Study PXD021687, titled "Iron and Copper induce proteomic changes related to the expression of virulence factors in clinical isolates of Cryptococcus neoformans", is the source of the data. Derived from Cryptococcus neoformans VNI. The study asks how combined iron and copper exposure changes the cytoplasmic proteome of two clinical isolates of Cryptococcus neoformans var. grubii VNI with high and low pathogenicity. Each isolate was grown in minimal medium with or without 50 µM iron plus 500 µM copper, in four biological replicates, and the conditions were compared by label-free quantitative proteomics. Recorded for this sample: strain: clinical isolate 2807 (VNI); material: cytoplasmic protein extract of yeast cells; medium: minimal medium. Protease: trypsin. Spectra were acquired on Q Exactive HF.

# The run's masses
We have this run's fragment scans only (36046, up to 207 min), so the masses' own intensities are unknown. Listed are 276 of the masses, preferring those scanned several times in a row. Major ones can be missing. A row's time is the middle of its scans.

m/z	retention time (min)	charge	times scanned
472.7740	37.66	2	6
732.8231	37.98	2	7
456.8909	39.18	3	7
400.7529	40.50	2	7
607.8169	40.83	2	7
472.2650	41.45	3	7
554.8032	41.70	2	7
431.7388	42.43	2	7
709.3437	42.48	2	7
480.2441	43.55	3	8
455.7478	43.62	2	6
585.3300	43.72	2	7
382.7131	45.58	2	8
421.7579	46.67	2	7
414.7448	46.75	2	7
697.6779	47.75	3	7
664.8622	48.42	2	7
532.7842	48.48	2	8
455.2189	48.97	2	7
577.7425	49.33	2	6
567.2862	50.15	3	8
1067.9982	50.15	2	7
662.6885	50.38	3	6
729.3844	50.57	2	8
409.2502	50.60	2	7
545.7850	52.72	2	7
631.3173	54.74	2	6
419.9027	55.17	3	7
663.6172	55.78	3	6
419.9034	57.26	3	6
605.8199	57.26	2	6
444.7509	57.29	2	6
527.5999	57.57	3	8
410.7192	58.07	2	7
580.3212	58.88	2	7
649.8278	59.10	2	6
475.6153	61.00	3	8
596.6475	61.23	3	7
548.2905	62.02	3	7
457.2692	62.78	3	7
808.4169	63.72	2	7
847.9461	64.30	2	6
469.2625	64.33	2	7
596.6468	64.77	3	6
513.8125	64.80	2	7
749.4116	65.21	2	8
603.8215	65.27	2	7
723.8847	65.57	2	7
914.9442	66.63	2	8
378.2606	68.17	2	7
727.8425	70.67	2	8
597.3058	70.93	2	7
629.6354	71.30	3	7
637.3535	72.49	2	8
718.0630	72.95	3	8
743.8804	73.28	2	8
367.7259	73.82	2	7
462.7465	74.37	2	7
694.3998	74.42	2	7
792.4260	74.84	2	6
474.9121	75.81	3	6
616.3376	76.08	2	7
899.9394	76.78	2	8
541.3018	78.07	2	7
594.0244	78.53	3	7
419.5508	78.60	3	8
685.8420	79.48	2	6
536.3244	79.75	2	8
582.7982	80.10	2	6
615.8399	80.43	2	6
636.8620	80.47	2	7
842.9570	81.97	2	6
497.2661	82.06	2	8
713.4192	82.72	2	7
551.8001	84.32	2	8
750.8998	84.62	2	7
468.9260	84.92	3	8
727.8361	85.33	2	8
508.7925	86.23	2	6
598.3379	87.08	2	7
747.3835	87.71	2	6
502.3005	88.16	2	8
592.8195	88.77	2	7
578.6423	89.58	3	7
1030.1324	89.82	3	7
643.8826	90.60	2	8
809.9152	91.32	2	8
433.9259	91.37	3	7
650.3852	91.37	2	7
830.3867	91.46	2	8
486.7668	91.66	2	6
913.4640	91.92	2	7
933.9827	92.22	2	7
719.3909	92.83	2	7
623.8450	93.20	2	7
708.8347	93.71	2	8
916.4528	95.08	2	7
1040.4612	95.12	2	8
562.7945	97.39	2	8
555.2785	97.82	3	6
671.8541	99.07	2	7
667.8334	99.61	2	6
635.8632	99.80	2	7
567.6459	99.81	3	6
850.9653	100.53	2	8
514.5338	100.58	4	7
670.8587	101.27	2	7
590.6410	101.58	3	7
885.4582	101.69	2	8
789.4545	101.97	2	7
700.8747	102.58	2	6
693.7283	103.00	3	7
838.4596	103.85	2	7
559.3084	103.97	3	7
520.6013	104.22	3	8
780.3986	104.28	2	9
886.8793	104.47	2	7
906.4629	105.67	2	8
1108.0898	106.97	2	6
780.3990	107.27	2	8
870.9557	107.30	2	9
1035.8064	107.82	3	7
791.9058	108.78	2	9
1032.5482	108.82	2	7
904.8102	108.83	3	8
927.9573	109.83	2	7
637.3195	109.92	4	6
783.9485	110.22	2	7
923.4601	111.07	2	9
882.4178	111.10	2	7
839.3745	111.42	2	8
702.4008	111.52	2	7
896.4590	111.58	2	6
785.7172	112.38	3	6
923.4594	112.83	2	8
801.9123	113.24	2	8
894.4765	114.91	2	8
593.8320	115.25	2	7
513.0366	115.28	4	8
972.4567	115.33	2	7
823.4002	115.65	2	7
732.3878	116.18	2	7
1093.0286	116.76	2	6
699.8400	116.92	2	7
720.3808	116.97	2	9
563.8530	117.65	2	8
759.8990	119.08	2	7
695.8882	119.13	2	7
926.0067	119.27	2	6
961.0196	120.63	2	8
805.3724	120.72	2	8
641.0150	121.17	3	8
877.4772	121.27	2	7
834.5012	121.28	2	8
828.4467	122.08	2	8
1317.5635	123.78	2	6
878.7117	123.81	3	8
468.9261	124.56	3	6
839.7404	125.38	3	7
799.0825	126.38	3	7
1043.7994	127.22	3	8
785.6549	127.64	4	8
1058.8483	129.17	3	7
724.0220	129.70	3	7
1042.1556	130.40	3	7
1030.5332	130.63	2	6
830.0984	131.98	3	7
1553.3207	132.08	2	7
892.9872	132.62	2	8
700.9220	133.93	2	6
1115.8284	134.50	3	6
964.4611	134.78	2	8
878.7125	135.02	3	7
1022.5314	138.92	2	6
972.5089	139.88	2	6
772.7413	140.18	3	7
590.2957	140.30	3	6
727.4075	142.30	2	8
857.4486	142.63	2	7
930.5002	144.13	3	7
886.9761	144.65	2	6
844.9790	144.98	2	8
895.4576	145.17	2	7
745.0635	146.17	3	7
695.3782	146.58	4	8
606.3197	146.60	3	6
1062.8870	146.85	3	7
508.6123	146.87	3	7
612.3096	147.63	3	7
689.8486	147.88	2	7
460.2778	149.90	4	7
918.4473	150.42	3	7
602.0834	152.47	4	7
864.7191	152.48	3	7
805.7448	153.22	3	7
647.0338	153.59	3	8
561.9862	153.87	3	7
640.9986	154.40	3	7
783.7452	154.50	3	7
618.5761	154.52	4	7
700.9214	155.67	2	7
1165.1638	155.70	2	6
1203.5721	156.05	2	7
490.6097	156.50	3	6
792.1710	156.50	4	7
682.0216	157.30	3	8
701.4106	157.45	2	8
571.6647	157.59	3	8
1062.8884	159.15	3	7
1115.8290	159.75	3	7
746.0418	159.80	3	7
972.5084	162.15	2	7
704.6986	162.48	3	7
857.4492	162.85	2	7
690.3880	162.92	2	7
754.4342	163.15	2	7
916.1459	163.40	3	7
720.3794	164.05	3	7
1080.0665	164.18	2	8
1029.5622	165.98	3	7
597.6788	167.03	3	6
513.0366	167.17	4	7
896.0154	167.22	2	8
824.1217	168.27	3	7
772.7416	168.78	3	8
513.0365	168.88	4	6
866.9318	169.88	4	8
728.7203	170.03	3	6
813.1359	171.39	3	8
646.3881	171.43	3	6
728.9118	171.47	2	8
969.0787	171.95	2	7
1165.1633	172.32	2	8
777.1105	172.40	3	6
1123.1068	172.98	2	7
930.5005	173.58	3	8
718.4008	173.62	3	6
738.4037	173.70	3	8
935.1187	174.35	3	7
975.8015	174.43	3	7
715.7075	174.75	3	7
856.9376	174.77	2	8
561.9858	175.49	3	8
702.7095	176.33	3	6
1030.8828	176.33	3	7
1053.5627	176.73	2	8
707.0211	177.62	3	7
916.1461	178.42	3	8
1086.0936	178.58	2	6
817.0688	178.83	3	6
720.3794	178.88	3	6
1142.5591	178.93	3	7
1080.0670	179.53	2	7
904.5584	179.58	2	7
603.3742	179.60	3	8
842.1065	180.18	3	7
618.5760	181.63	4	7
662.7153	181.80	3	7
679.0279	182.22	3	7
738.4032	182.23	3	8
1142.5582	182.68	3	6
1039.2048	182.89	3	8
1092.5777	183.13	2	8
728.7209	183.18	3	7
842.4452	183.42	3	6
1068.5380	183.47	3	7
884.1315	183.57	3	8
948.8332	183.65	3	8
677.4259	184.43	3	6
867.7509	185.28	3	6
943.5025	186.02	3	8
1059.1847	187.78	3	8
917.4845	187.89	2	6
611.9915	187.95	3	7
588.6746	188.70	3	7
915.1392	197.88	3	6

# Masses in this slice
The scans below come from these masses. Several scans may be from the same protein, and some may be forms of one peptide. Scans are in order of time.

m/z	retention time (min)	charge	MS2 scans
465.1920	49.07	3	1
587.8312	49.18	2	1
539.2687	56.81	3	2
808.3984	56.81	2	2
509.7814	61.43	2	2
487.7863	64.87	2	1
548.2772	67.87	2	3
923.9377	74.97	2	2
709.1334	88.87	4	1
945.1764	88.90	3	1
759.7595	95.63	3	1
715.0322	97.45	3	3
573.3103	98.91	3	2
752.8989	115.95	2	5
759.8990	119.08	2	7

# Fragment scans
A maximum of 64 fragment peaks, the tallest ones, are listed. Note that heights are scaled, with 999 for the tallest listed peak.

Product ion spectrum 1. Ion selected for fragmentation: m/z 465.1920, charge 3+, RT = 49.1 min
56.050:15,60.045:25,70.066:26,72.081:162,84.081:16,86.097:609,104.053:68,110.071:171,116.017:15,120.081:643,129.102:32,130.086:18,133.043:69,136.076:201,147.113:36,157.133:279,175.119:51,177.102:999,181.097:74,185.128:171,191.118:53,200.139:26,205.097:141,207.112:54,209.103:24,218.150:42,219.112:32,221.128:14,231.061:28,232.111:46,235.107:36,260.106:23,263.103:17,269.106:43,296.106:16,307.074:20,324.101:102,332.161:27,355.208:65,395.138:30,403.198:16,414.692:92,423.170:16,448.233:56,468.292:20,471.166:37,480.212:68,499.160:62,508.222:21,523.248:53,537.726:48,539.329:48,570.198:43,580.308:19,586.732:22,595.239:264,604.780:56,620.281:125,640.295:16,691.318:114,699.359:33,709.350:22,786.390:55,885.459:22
Call: GFDDMHAGDC(cam)IR (confidence 99%)
Ions assigned: imm. L/I 86.097, imm. M 104.053, imm. H 110.071, imm. F 120.081, imm. C(cam) 133.043, y1 175.119, a2 177.102, b2 205.097, HA internal 209.103, DD internal 231.061, FD-CO internal 235.107, FD internal 263.103, MH internal 269.106, y7(2+) 414.692, y3 448.233, y8(2+) 480.212, DDMH internal 499.160, y9(2+) 537.726, y10-NH3(2+) 586.732, y10(2+) 595.239, y5 620.281, y6 691.318
Likely co-fragmented peptide: LAYC(cam)VSC(cam)AIHAK (3+), giving y1 147.113, b2 185.128, y2 218.150, y3 355.208, y4 468.292, b4 508.222, y5 539.329, y6 699.359, y7 786.390, y8 885.459

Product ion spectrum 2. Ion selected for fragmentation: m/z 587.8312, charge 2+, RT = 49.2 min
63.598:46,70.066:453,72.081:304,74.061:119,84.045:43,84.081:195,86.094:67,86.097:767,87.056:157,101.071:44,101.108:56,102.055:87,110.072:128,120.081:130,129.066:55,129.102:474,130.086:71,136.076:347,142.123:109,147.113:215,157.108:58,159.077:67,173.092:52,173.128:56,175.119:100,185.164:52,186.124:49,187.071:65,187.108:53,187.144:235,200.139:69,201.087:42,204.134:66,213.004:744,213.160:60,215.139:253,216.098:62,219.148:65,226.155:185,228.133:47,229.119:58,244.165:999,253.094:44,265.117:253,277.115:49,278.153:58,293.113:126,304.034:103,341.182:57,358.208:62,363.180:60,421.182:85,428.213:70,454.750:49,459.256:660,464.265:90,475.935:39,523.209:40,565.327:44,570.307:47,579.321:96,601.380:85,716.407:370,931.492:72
Call: RIFAIDTNPK (confidence 99%)
Ions assigned: imm. P 70.066, imm. T 74.061, imm. K-NH3 84.081, imm. L/I 86.097, imm. N 87.056, imm. K 101.108, imm. F 120.081, y1-H2O 129.102, y1-NH3 130.086, y1 147.113, TN internal 216.098, y2-H2O 226.155, ID internal 229.119, y2 244.165, y3-NH3 341.182, y3 358.208, y4 459.256, precursor-NH3(2+) 579.321, b5 601.380, b6 716.407, b8 931.492

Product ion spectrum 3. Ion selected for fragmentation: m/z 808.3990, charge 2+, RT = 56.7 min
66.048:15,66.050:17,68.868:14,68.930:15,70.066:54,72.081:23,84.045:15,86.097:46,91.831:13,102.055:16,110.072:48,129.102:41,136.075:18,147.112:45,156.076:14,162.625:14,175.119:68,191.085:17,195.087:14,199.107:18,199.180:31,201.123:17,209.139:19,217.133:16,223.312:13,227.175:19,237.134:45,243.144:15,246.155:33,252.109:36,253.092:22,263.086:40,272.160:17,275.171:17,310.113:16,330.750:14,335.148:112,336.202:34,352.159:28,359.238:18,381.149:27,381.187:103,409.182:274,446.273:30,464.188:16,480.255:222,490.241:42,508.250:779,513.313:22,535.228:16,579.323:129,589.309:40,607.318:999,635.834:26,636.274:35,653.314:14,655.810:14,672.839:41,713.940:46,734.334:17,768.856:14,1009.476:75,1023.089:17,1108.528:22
Call: VGDHVVPLYTAEC(cam)R (confidence 99%)
Ions assigned: imm. P 70.066, imm. V 72.081, imm. E-H2O 84.045, imm. L/I 86.097, imm. E 102.055, imm. H 110.072, a2 129.102, imm. Y 136.075, y1 175.119, HV-CO internal 209.139, HV internal 237.134, DH internal 253.092, GDH internal 310.113, y2 335.148, HVV internal 336.202, DHV internal 352.159, a4 381.187, b4 409.182, y3 464.188, a5 480.255, b5-H2O 490.241, b5 508.250, y4 535.228, a6 579.323, b6-H2O 589.309, b6 607.318, y5 636.274, y11(2+) 672.839, y8 1009.476

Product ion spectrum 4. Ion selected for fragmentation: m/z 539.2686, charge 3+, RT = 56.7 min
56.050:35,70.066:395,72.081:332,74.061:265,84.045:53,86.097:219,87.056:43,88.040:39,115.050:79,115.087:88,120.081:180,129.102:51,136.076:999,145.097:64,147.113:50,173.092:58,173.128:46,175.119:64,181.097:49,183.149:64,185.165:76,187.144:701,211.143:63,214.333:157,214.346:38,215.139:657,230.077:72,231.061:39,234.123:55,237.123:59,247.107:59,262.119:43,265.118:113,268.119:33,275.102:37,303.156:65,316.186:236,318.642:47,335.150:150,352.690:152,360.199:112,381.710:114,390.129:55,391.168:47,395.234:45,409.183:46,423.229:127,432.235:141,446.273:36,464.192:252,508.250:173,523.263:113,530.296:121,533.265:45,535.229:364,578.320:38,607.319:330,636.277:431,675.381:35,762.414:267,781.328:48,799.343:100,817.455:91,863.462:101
The same neutral mass as scan 3, at another charge and at about the same time. Shared peaks include that scan's b4, b5, b6, y1, y2, y3, y4 and y5.
Call: VGDHVVPLYTAEC(cam)R (confidence 99%)
Ions assigned: imm. P 70.066, imm. V 72.081, imm. T 74.061, imm. E-H2O 84.045, imm. L/I 86.097, imm. D 88.040, a2 129.102, imm. Y 136.076, TA-CO internal 145.097, TA internal 173.092, y1 175.119, PL-CO internal 183.149, PL internal 211.143, YT-CO internal 237.123, YT-H2O internal 247.107, YT internal 265.118, y4(2+) 268.119, y5(2+) 318.642, y2 335.150, b7(2+) 352.690, b4-H2O 391.168, b4 409.183, y3 464.192, b5 508.250, precursor-H2O(3+) 533.265, y4 535.229, b6 607.319, y5 636.277, y6-H2O 781.328, y6 799.343, b8 817.455

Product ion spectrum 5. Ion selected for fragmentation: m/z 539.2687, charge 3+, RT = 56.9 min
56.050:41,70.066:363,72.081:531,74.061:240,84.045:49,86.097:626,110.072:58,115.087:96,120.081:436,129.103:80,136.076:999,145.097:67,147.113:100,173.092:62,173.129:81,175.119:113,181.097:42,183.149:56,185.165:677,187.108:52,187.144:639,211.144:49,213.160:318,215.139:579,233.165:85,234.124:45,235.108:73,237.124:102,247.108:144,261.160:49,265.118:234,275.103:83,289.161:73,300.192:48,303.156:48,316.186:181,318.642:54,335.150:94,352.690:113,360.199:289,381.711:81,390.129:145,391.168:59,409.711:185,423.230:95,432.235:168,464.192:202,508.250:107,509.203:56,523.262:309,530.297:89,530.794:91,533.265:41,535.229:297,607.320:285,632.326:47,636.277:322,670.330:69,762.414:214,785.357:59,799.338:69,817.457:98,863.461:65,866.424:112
Same precursor as scan 4 and at about the same time. Recurring here: that scan's b8, y1, y2, y3, y4, y5, y5(2+) and y6.
Call: VGDHVVPLYTAEC(cam)R (confidence 99%)
Ions assigned: imm. P 70.066, imm. V 72.081, imm. T 74.061, imm. E-H2O 84.045, imm. L/I 86.097, imm. H 110.072, a2 129.103, imm. Y 136.076, TA-CO internal 145.097, TA internal 173.092, y1 175.119, PL-CO internal 183.149, PL internal 211.144, YT-CO internal 237.124, YT-H2O internal 247.108, YT internal 265.118, y5(2+) 318.642, y2 335.150, b7(2+) 352.690, b4-H2O 391.168, y3 464.192, b5 508.250, precursor-H2O(3+) 533.265, y4 535.229, b6 607.320, b12-H2O(2+) 632.326, y5 636.277, y6 799.338, b8 817.457

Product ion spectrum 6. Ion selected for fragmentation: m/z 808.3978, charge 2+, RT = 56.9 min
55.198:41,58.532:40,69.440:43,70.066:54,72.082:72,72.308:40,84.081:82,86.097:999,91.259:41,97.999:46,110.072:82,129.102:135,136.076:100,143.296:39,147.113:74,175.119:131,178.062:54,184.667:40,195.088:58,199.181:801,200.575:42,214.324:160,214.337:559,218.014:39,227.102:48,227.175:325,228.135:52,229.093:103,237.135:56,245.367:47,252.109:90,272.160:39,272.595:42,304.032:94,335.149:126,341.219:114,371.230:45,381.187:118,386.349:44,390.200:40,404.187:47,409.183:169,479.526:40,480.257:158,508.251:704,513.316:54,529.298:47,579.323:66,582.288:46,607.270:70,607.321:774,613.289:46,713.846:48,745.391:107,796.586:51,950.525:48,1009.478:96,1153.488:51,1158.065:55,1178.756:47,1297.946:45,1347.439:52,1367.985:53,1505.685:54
Same precursor as scan 3 and at about the same time. The peaks in common include scan 3's b4, b5, b6, y1, y2 and y8.
Call: VGDHVVPLYTAEC(cam)R (confidence 90%)
Ions assigned: imm. P 70.066, imm. V 72.082, imm. L/I 86.097, imm. H 110.072, a2 129.102, imm. Y 136.076, y1 175.119, HV internal 237.135, y2 335.149, a4 381.187, b4 409.183, a5 480.257, b5 508.251, a6 579.323, b6 607.321, y8 1009.478

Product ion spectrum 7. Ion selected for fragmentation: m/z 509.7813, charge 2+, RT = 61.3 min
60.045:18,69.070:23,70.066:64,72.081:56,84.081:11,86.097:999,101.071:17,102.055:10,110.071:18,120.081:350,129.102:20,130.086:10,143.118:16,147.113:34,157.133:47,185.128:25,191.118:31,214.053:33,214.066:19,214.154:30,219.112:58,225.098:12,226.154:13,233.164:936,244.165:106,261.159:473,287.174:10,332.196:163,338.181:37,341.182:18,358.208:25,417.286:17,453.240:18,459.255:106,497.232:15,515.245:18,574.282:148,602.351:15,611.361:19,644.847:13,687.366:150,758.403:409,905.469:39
Against scan 2, this peptide measures about 156.10 Da lighter. Shared peaks include that scan's y1, y2, y3 and y4.
Call: IFAIDTNPK (confidence 99%)
Ions assigned: imm. P 70.066, imm. K-NH3 84.081, imm. L/I 86.097, imm. F 120.081, y1-H2O 129.102, y1-NH3 130.086, y1 147.113, AI-CO internal 157.133, AI internal 185.128, FA-CO internal 191.118, FA internal 219.112, y2-H2O 226.154, a2 233.164, y2 244.165, b2 261.159, b3 332.196, y3-NH3 341.182, y3 358.208, y8(2+) 453.240, y4 459.255, y5 574.282, y6 687.366, y7 758.403, y8 905.469

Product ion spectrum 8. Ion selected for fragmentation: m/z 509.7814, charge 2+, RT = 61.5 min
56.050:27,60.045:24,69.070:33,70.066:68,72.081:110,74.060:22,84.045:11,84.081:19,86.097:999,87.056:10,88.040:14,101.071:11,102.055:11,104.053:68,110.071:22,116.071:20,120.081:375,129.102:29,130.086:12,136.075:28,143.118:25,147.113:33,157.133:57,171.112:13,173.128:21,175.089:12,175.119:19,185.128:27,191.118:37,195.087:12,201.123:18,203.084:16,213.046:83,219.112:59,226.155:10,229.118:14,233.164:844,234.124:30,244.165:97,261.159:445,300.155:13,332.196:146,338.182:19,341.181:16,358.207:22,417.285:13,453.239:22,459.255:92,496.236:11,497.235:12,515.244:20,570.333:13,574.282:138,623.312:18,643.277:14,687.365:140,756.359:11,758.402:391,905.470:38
The same precursor as scan 7 and at about the same time. Shared peaks include that scan's y2, y3, y4, y5, y6, y7, y8 and y8(2+).
Call: IFAIDTNPK (confidence 99%)
Ions assigned: imm. P 70.066, imm. T 74.060, imm. K-NH3 84.081, imm. L/I 86.097, imm. N 87.056, imm. D 88.040, imm. F 120.081, y1-H2O 129.102, y1-NH3 130.086, y1 147.113, AI-CO internal 157.133, AI internal 185.128, FA-CO internal 191.118, ID-CO internal 201.123, FA internal 219.112, y2-H2O 226.155, ID internal 229.118, a2 233.164, y2 244.165, b2 261.159, AID internal 300.155, b3 332.196, y3-NH3 341.181, y3 358.207, y8(2+) 453.239, y4 459.255, y5 574.282, y6 687.365, y7 758.402, y8 905.470

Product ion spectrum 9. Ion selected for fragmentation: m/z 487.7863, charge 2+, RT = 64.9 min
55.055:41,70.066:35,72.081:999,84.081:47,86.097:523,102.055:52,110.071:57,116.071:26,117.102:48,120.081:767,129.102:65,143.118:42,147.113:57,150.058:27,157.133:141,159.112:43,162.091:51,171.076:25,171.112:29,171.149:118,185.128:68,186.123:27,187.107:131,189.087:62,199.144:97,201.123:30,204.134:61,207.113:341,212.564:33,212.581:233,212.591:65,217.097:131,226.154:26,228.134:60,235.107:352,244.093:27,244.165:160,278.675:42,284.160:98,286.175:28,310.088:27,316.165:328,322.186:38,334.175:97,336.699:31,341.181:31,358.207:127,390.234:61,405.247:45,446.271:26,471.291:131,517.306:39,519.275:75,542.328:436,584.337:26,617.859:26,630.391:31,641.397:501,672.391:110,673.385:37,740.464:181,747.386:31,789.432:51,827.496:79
Call: FSVVAINPK (confidence 99%)
Ions assigned: imm. P 70.066, imm. V 72.081, imm. K-NH3 84.081, imm. L/I 86.097, imm. F 120.081, y1-H2O 129.102, VA-CO internal 143.118, y1 147.113, AI-CO internal 157.133, SV-CO internal 159.112, VA internal 171.112, VV-CO internal 171.149, AI internal 185.128, SV internal 187.107, VV internal 199.144, a2 207.113, b2-H2O 217.097, y2-H2O 226.154, IN internal 228.134, b2 235.107, y2 244.165, SVV internal 286.175, b3-H2O 316.165, b3 334.175, y3-NH3 341.181, y3 358.207, y8-H2O(2+) 405.247, y4 471.291, y5 542.328, y6 641.397, y7 740.464, y8 827.496

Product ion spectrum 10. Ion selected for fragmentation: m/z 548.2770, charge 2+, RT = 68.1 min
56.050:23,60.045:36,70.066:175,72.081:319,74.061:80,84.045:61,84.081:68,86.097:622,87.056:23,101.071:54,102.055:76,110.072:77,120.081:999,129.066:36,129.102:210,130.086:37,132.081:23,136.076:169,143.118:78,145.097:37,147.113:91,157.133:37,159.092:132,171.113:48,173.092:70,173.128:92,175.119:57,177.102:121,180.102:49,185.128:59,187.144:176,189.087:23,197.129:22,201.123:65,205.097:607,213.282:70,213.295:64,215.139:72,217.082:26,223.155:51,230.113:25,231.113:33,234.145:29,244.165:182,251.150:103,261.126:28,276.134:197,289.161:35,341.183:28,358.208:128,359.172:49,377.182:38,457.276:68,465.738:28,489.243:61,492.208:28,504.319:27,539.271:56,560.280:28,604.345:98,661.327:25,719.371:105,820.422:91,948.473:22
Call: FGATDFVNPK (confidence 99%)
Ions assigned: imm. P 70.066, imm. V 72.081, imm. T 74.061, imm. K-NH3 84.081, imm. N 87.056, GA-CO internal 101.071, imm. F 120.081, GA internal 129.066, y1-H2O 129.102, y1-NH3 130.086, AT-CO internal 145.097, y1 147.113, AT internal 173.092, a2 177.102, TD-CO internal 189.087, b2 205.097, TD internal 217.082, GAT internal 230.113, y2 244.165, b3 276.134, y3-NH3 341.183, y3 358.208, b4-H2O 359.172, b4 377.182, y4 457.276, y9-H2O(2+) 465.738, b5 492.208, precursor-H2O(2+) 539.271, y5 604.345, y6 719.371, y7 820.422, y9 948.473

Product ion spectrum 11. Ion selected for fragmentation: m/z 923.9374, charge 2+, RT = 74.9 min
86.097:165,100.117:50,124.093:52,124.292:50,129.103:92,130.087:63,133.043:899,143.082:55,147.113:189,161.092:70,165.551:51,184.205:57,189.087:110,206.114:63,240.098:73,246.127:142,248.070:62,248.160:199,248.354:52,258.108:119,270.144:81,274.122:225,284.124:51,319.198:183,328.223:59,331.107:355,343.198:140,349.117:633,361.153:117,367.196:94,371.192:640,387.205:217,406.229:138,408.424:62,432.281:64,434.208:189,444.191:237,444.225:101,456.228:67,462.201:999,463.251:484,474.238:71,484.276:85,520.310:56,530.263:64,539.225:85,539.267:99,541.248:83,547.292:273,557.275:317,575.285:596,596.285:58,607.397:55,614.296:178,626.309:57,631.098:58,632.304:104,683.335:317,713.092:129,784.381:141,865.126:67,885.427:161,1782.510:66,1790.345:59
Call: TSC(cam)LLGC(cam)GITTGYGSATK (confidence 99%)
Ions assigned: imm. L/I 86.097, y1-H2O 129.103, y1-NH3 130.087, imm. C(cam) 133.043, y1 147.113, a2 161.092, b2 189.087, C(cam)L-CO internal 246.127, SC(cam) internal 248.070, y2 248.160, C(cam)L internal 274.122, y3 319.198, b3-H2O 331.107, b3 349.117, SC(cam)L internal 361.153, C(cam)LL internal 387.205, y4 406.229, a4 434.208, b4-H2O 444.191, C(cam)LLG internal 444.225, b4 462.201, y5 463.251, SC(cam)LL internal 474.238, a5 547.292, b5-H2O 557.275, b5 575.285, b6-H2O 614.296, y6 626.309, b6 632.304, y7 683.335, y8 784.381, y9 885.427

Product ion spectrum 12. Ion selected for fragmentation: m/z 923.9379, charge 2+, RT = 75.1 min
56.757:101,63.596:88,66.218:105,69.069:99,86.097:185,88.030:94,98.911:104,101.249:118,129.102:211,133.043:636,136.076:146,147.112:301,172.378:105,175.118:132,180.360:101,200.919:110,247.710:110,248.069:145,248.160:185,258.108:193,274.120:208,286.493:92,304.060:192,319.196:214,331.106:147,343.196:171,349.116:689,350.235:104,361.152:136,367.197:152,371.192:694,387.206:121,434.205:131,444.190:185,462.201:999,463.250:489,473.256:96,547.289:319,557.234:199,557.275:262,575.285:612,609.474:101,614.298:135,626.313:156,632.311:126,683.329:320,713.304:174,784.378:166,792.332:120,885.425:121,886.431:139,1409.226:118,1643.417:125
Same precursor as scan 11 and at about the same time. Recurring here: scan 11's y1, y2, y3, y5, y6, y7, y8 and y9.
Call: TSC(cam)LLGC(cam)GITTGYGSATK (confidence 99%)
Ions assigned: imm. L/I 86.097, y1-H2O 129.102, imm. C(cam) 133.043, imm. Y 136.076, y1 147.112, SC(cam) internal 248.069, y2 248.160, C(cam)L internal 274.120, y3 319.196, b3-H2O 331.106, b3 349.116, SC(cam)L internal 361.152, C(cam)LL internal 387.206, a4 434.205, b4-H2O 444.190, b4 462.201, y5 463.250, a5 547.289, b5-H2O 557.275, b5 575.285, b6-H2O 614.298, y6 626.313, b6 632.311, y7 683.329, y8 784.378, b7 792.332, y9 885.425

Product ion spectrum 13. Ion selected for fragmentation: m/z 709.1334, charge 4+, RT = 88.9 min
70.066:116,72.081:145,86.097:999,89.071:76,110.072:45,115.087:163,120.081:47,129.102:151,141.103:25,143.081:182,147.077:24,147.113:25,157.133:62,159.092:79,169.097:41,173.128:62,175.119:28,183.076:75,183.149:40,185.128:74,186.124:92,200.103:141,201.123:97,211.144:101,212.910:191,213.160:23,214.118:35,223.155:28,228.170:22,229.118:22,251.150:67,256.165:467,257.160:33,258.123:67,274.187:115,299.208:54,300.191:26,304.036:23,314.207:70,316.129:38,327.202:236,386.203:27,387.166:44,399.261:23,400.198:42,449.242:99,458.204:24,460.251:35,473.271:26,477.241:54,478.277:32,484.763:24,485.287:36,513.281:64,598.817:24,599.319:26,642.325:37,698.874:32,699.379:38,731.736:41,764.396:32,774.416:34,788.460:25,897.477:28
Call: AAIAWEAGKPLSIETVEVAPPKDGEVR (confidence 90%)
Ions assigned: imm. P 70.066, imm. V 72.081, imm. L/I 86.097, a2 115.087, AP-CO internal 141.103, b2 143.081, AI-CO internal 157.133, imm. W 159.092, AP internal 169.097, LS-CO internal 173.128, y1 175.119, PL-CO internal 183.149, AI internal 185.128, GK internal 186.124, LS internal 201.123, PL internal 211.144, a3 228.170, VE internal 229.118, b3 256.165, y2-NH3 257.160, AW internal 258.123, y2 274.187, a4 299.208, LSI internal 314.207, WE internal 316.129, b4 327.202, y3-NH3 386.203, AWE internal 387.166, y8(2+) 449.242, AWEA internal 458.204, y4 460.251, y9(2+) 484.763, a5 485.287, b5 513.281, y11(2+) 598.817, y11(2+) isotope 599.319, b6 642.325, y13(2+) 698.874, y13(2+) isotope 699.379, y22(3+) 774.416, y8 897.477

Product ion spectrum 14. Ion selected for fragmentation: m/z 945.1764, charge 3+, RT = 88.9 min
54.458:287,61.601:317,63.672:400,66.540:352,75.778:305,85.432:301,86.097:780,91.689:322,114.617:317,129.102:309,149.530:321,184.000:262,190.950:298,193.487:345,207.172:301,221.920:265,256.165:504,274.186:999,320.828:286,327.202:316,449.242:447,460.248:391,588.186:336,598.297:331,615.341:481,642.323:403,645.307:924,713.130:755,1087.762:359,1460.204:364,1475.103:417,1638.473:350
Same neutral mass as scan 13, in a different charge state and at about the same time. Shared peaks include that scan's b3, b4, b6, y2, y4 and y8(2+).
Call: AAIAWEAGKPLSIETVEVAPPKDGEVR (confidence 60%) / anything else (confidence 40%)
Ions assigned: imm. L/I 86.097, b3 256.165, y2 274.186, b4 327.202, y8(2+) 449.242, y4 460.248, b6 642.323

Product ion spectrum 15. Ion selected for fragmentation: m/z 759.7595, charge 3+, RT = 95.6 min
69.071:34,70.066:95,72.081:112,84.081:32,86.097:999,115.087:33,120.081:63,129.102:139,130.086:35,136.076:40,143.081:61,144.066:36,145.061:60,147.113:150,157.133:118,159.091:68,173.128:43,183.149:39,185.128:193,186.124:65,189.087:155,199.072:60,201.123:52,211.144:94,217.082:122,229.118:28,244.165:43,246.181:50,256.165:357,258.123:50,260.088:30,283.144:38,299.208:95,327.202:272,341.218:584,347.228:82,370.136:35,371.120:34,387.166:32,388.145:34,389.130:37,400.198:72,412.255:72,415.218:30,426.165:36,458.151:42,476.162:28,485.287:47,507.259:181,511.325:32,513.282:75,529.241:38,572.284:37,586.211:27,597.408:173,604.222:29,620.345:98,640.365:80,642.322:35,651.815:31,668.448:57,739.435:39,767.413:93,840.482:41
Against scan 13, the neutral mass is about 556.25 Da lighter. Recurring here: scan 13's b2, b3, b4, b5 and b6.
Call: AAIAWEAGKPLSIETVEVAPPK (confidence 90%)
Ions assigned: imm. P 70.066, imm. V 72.081, imm. K-NH3 84.081, imm. L/I 86.097, a2 115.087, y1-H2O 129.102, y1-NH3 130.086, b2 143.081, y1 147.113, AI-CO internal 157.133, imm. W 159.091, LS-CO internal 173.128, PL-CO internal 183.149, AI internal 185.128, GK internal 186.124, LS internal 201.123, PL internal 211.144, VE internal 229.118, y2 244.165, b3 256.165, AW internal 258.123, a4 299.208, b4 327.202, y3 341.218, AWE internal 387.166, y4 412.255, a5 485.287, y5 511.325, b5 513.282, y6 640.365, b6 642.322, y7 739.435, y8 840.482

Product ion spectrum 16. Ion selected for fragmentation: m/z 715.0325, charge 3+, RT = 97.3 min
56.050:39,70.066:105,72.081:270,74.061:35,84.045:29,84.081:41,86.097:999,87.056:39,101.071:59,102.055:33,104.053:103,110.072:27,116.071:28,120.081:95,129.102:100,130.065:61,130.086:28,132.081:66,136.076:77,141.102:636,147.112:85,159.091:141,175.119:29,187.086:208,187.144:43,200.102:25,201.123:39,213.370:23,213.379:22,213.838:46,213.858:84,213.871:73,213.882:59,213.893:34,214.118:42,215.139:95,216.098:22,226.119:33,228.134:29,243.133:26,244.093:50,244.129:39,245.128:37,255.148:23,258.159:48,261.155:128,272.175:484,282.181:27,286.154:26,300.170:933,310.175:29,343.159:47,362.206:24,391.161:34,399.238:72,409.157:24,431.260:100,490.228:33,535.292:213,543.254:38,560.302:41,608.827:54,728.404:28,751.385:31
Call: LWVNEFVTHNETLEGINK (confidence 90%)
Ions assigned: imm. V 72.081, y1(2+) 74.061, imm. E-H2O 84.045, imm. K-NH3 84.081, imm. L/I 86.097, imm. N 87.056, imm. E 102.055, imm. H 110.072, imm. F 120.081, y1-H2O 129.102, y1-NH3 130.086, y1 147.112, imm. W 159.091, TL-CO internal 187.144, VT internal 201.123, VN internal 214.118, TL internal 215.139, NE-CO internal 216.098, IN internal 228.134, LE internal 243.133, NE internal 244.093, y2-NH3 244.129, WV-CO internal 258.159, y2 261.155, a2 272.175, WV internal 286.154, b2 300.170, VNE internal 343.159, NEF internal 391.161, b3 399.238, y4 431.260, VNEF internal 490.228, y5 560.302, y13(2+) 751.385

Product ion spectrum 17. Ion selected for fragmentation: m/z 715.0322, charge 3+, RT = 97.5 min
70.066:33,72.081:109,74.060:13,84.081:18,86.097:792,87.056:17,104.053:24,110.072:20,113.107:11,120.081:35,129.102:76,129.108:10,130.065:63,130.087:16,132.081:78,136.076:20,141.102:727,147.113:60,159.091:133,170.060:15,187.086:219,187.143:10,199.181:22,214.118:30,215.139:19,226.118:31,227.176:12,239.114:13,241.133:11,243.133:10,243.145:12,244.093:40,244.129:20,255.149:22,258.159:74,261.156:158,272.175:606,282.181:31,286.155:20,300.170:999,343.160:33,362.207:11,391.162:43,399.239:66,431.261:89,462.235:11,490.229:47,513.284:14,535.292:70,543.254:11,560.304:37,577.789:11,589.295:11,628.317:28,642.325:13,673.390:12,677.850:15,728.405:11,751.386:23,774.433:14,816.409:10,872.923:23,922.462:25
Same precursor as scan 16 and at about the same time. Recurring here: scan 16's b2, b3, y1, y1(2+), y2, y4, y5 and y13(2+).
Call: LWVNEFVTHNETLEGINK (confidence 99%)
Ions assigned: imm. V 72.081, y1(2+) 74.060, imm. K-NH3 84.081, imm. L/I 86.097, imm. N 87.056, imm. H 110.072, imm. F 120.081, y1-H2O 129.102, y1-NH3 130.087, y1 147.113, imm. W 159.091, TL-CO internal 187.143, VN internal 214.118, TL internal 215.139, TH internal 239.114, LE internal 243.133, y2-H2O 243.145, NE internal 244.093, y2-NH3 244.129, WV-CO internal 258.159, y2 261.156, a2 272.175, WV internal 286.155, b2 300.170, VNE internal 343.160, NEF internal 391.162, b3 399.239, y4 431.261, VNEF internal 490.229, b4 513.284, y5 560.304, y10(2+) 577.789, y11(2+) 628.317, b5 642.325, y6 673.390, y12(2+) 677.850, y13(2+) 751.386, y7 774.433, y15(2+) 872.923, y16(2+) 922.462

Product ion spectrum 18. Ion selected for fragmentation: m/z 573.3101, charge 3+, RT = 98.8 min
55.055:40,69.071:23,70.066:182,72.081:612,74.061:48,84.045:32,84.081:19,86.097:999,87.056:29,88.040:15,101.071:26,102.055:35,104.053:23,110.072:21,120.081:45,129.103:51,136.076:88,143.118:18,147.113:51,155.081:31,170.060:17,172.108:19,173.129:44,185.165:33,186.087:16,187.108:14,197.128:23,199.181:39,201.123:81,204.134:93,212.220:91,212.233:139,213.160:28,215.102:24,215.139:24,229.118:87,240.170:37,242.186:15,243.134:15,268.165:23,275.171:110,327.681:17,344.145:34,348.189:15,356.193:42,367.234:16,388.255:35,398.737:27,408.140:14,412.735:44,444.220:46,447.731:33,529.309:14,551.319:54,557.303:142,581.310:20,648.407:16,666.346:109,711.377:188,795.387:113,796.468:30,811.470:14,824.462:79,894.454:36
Call: GRTELPGIVEDYLAGK (confidence 99%)
Ions assigned: imm. P 70.066, imm. V 72.081, y1(2+) 74.061, imm. E-H2O 84.045, imm. K-NH3 84.081, imm. L/I 86.097, imm. D 88.040, imm. E 102.055, y1-H2O 129.103, imm. Y 136.076, y1 147.113, PG internal 155.081, IV-CO internal 185.165, y2-NH3 187.108, VE-CO internal 201.123, y2 204.134, IV internal 213.160, EL-CO internal 215.139, VE internal 229.118, EL internal 243.134, LPG internal 268.165, y3 275.171, b6(2+) 327.681, VED internal 344.145, YLA internal 348.189, b7(2+) 356.193, PGIV internal 367.234, y4 388.255, EDY internal 408.140, b8(2+) 412.735, b4 444.220, y8(2+) 447.731, a5 529.309, y5 551.319, b5 557.303, y11(2+) 581.310, y6 666.346, b7 711.377, y7 795.387, a8 796.468, b8 824.462, y8 894.454

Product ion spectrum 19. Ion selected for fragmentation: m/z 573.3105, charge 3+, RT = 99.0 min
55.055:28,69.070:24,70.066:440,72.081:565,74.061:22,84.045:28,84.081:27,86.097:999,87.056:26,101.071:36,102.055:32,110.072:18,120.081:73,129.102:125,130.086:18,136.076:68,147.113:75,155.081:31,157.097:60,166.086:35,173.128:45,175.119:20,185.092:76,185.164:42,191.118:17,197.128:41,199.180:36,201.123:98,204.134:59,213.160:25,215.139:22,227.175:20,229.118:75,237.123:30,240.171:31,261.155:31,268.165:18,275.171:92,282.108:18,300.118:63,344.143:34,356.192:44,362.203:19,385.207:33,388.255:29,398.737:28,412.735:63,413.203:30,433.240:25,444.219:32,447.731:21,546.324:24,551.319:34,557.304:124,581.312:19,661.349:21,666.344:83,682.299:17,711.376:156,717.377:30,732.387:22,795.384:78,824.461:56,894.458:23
Same precursor as scan 18 and at about the same time. Shared peaks include that scan's y3, y4, y5, y6, y7, y8, y8(2+) and y11(2+).
Call: GRTELPGIVEDYLAGK (confidence 99%)
Ions assigned: imm. P 70.066, imm. V 72.081, y1(2+) 74.061, imm. E-H2O 84.045, imm. K-NH3 84.081, imm. L/I 86.097, imm. E 102.055, y1-H2O 129.102, y1-NH3 130.086, imm. Y 136.076, y1 147.113, PG internal 155.081, IV-CO internal 185.164, VE-CO internal 201.123, y2 204.134, IV internal 213.160, VE internal 229.118, LPG internal 268.165, y3 275.171, VED internal 344.143, b7(2+) 356.192, y4 388.255, b8(2+) 412.735, b4 444.219, y8(2+) 447.731, y5 551.319, b5 557.304, y11(2+) 581.312, y6 666.344, b7 711.376, y7 795.384, b8 824.461, y8 894.458

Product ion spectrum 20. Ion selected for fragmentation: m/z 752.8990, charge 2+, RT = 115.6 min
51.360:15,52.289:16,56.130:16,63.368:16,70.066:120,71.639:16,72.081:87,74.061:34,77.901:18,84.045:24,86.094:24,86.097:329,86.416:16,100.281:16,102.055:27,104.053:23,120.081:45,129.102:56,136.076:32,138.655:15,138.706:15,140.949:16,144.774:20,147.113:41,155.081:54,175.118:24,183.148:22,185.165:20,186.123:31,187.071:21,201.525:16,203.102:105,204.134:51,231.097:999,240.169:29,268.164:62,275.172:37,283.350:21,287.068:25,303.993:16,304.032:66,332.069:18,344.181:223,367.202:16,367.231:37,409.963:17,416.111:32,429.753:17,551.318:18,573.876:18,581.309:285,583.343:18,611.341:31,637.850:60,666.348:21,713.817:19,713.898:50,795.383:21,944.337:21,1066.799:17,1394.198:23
Relative to scan 18, the neutral mass is about 213.13 Da lighter. The peaks in common include scan 18's y1, y2, y3, y5, y6, y7 and y11(2+). Shifted by that mass: that scan's b4 to 231.097 (b2 here), b5 to 344.181 (b3 here), b8 to 611.341 (b6 here).
Call: TELPGIVEDYLAGK (confidence 99%)
Ions assigned: imm. P 70.066, imm. V 72.081, a1 74.061, imm. E-H2O 84.045, imm. L/I 86.097, imm. E 102.055, y1-H2O 129.102, imm. Y 136.076, y1 147.113, PG internal 155.081, y2-H2O 186.123, a2 203.102, y2 204.134, b2 231.097, LPG internal 268.164, y3 275.172, b3 344.181, PGIV internal 367.231, y5 551.318, y11(2+) 581.309, a6 583.343, b6 611.341, y12(2+) 637.850, y6 666.348, y7 795.383

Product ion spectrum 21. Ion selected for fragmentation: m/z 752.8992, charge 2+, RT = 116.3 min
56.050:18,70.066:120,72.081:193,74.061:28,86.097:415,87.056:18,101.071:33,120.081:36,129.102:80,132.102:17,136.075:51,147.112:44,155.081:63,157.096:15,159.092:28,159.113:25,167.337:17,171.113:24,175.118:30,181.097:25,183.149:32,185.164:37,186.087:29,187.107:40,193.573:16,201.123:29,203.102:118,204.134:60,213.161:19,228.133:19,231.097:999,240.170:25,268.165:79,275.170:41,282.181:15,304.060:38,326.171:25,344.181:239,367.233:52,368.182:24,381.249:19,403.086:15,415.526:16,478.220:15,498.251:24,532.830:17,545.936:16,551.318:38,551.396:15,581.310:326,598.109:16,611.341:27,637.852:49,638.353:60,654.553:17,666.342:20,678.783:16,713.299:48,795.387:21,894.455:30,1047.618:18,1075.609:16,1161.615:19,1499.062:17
The same precursor as scan 20. The peaks in common include that scan's y1, y2, y3, y5, y6, y7, y11(2+) and y12(2+).
Call: TELPGIVEDYLAGK (confidence 99%)
Ions assigned: imm. P 70.066, imm. V 72.081, a1 74.061, imm. L/I 86.097, y1-H2O 129.102, imm. Y 136.075, y1 147.112, PG internal 155.081, GI internal 171.113, IV-CO internal 185.164, y2-NH3 187.107, a2 203.102, y2 204.134, IV internal 213.161, b2 231.097, LPG internal 268.165, y3 275.170, b3-H2O 326.171, b3 344.181, PGIV internal 367.233, LPGI internal 381.249, b5 498.251, y5 551.318, y11(2+) 581.310, b6 611.341, y12(2+) 637.852, y12(2+) isotope 638.353, y6 666.342, y7 795.387, y8 894.455, y11 1161.615

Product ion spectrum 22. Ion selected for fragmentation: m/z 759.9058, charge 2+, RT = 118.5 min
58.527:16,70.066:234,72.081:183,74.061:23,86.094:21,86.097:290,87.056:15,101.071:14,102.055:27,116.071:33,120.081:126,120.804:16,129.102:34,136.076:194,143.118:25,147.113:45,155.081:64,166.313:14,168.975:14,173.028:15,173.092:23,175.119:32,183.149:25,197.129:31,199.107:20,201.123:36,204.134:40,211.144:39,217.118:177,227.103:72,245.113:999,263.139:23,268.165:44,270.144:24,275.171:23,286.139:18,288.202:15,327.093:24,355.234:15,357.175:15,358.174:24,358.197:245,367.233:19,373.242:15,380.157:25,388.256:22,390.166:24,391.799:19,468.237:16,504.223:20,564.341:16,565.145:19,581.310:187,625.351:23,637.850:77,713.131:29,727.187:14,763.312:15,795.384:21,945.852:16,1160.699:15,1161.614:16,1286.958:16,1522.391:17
Relative to scan 21, the neutral mass is about 14.01 Da heavier. Shared peaks include scan 21's y1, y2, y3, y7, y11, y11(2+) and y12(2+). Shifted by that mass: that scan's b2 to 245.113, b3 to 358.197, b6 to 625.351.
Call: TE(me)LPGIVEDYLAGK (confidence 85%) / anything else (confidence 15%)
Ions assigned: imm. P 70.066, imm. V 72.081, a1 74.061, imm. L/I 86.097, imm. E 102.055, y1-H2O 129.102, imm. Y 136.076, y1 147.113, PG internal 155.081, LP-CO internal 183.149, y2 204.134, LP internal 211.144, a2 217.118, b2-H2O 227.103, b2 245.113, LPG internal 268.165, y3 275.171, b3 358.197, PGIV internal 367.233, y4 388.256, y11(2+) 581.310, b6 625.351, y12(2+) 637.850, y7 795.384, y11 1161.614

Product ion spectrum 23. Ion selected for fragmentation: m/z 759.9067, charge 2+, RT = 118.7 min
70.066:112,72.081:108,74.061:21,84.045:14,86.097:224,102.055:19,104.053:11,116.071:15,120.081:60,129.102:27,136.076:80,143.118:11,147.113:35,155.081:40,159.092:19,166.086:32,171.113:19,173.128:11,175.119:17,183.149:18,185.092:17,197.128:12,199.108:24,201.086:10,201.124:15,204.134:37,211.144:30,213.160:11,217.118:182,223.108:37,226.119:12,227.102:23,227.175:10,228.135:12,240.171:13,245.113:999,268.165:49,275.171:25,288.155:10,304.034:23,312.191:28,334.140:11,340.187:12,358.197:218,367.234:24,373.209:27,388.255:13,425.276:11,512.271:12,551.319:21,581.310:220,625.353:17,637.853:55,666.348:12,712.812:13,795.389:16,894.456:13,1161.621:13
Same precursor as scan 22 and at about the same time. Recurring here: scan 22's y1, y2, y3, y4, y7, y11, y11(2+) and y12(2+).
Call: TE(me)LPGIVEDYLAGK (confidence 90%)
Ions assigned: imm. P 70.066, imm. V 72.081, a1 74.061, imm. E-H2O 84.045, imm. L/I 86.097, imm. E 102.055, y1-H2O 129.102, imm. Y 136.076, GI-CO internal 143.118, y1 147.113, PG internal 155.081, GI internal 171.113, LP-CO internal 183.149, y2 204.134, LP internal 211.144, IV internal 213.160, a2 217.118, b2-H2O 227.102, b2 245.113, LPG internal 268.165, y3 275.171, b3-H2O 340.187, b3 358.197, PGIV internal 367.234, y4 388.255, b5 512.271, y5 551.319, y11(2+) 581.310, b6 625.353, y12(2+) 637.853, y6 666.348, y7 795.389, y8 894.456, y11 1161.621

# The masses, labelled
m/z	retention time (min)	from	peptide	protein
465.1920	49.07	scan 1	GFDDMHAGDC(cam)IR	S-(hydroxymethyl)glutathione dehydrogenase (J9W2Q3)
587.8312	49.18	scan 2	RIFAIDTNPK	S-(hydroxymethyl)glutathione dehydrogenase (J9W2Q3)
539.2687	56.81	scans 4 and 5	VGDHVVPLYTAEC(cam)R	S-(hydroxymethyl)glutathione dehydrogenase (J9W2Q3)
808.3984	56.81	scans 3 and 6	VGDHVVPLYTAEC(cam)R	S-(hydroxymethyl)glutathione dehydrogenase (J9W2Q3)
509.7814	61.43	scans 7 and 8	IFAIDTNPK	S-(hydroxymethyl)glutathione dehydrogenase (J9W2Q3)
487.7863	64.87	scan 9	FSVVAINPK	S-(hydroxymethyl)glutathione dehydrogenase (J9W2Q3)
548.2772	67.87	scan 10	FGATDFVNPK	S-(hydroxymethyl)glutathione dehydrogenase (J9W2Q3)
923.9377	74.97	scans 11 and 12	TSC(cam)LLGC(cam)GITTGYGSATK	S-(hydroxymethyl)glutathione dehydrogenase (J9W2Q3)
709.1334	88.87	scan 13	AAIAWEAGKPLSIETVEVAPPKDGEVR	S-(hydroxymethyl)glutathione dehydrogenase (J9W2Q3)
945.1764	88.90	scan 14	AAIAWEAGKPLSIETVEVAPPKDGEVR (uncertain)	S-(hydroxymethyl)glutathione dehydrogenase (J9W2Q3), if the peptide is right
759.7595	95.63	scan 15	AAIAWEAGKPLSIETVEVAPPK	S-(hydroxymethyl)glutathione dehydrogenase (J9W2Q3)
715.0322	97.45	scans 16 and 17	LWVNEFVTHNETLEGINK	S-(hydroxymethyl)glutathione dehydrogenase (J9W2Q3)
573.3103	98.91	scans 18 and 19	GRTELPGIVEDYLAGK	S-(hydroxymethyl)glutathione dehydrogenase (J9W2Q3)
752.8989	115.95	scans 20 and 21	TELPGIVEDYLAGK	S-(hydroxymethyl)glutathione dehydrogenase (J9W2Q3)
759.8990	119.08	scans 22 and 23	TE(me)LPGIVEDYLAGK	S-(hydroxymethyl)glutathione dehydrogenase (J9W2Q3)

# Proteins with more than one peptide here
- Scans 1, 2, 3, 4, 5, 6, 7, 8, 9, 10, 11, 12, 13, 15, 16, 17, 18, 19, 20, 21, 22 and 23: 12 peptides of S-(hydroxymethyl)glutathione dehydrogenase (CNAG_06168, J9W2Q3). These scans cover residues 12-38, 87-100, 157-165, 170-187, 219-228, 236-245 and 327-372 of its 383 residues. Scan 14 may belong here too.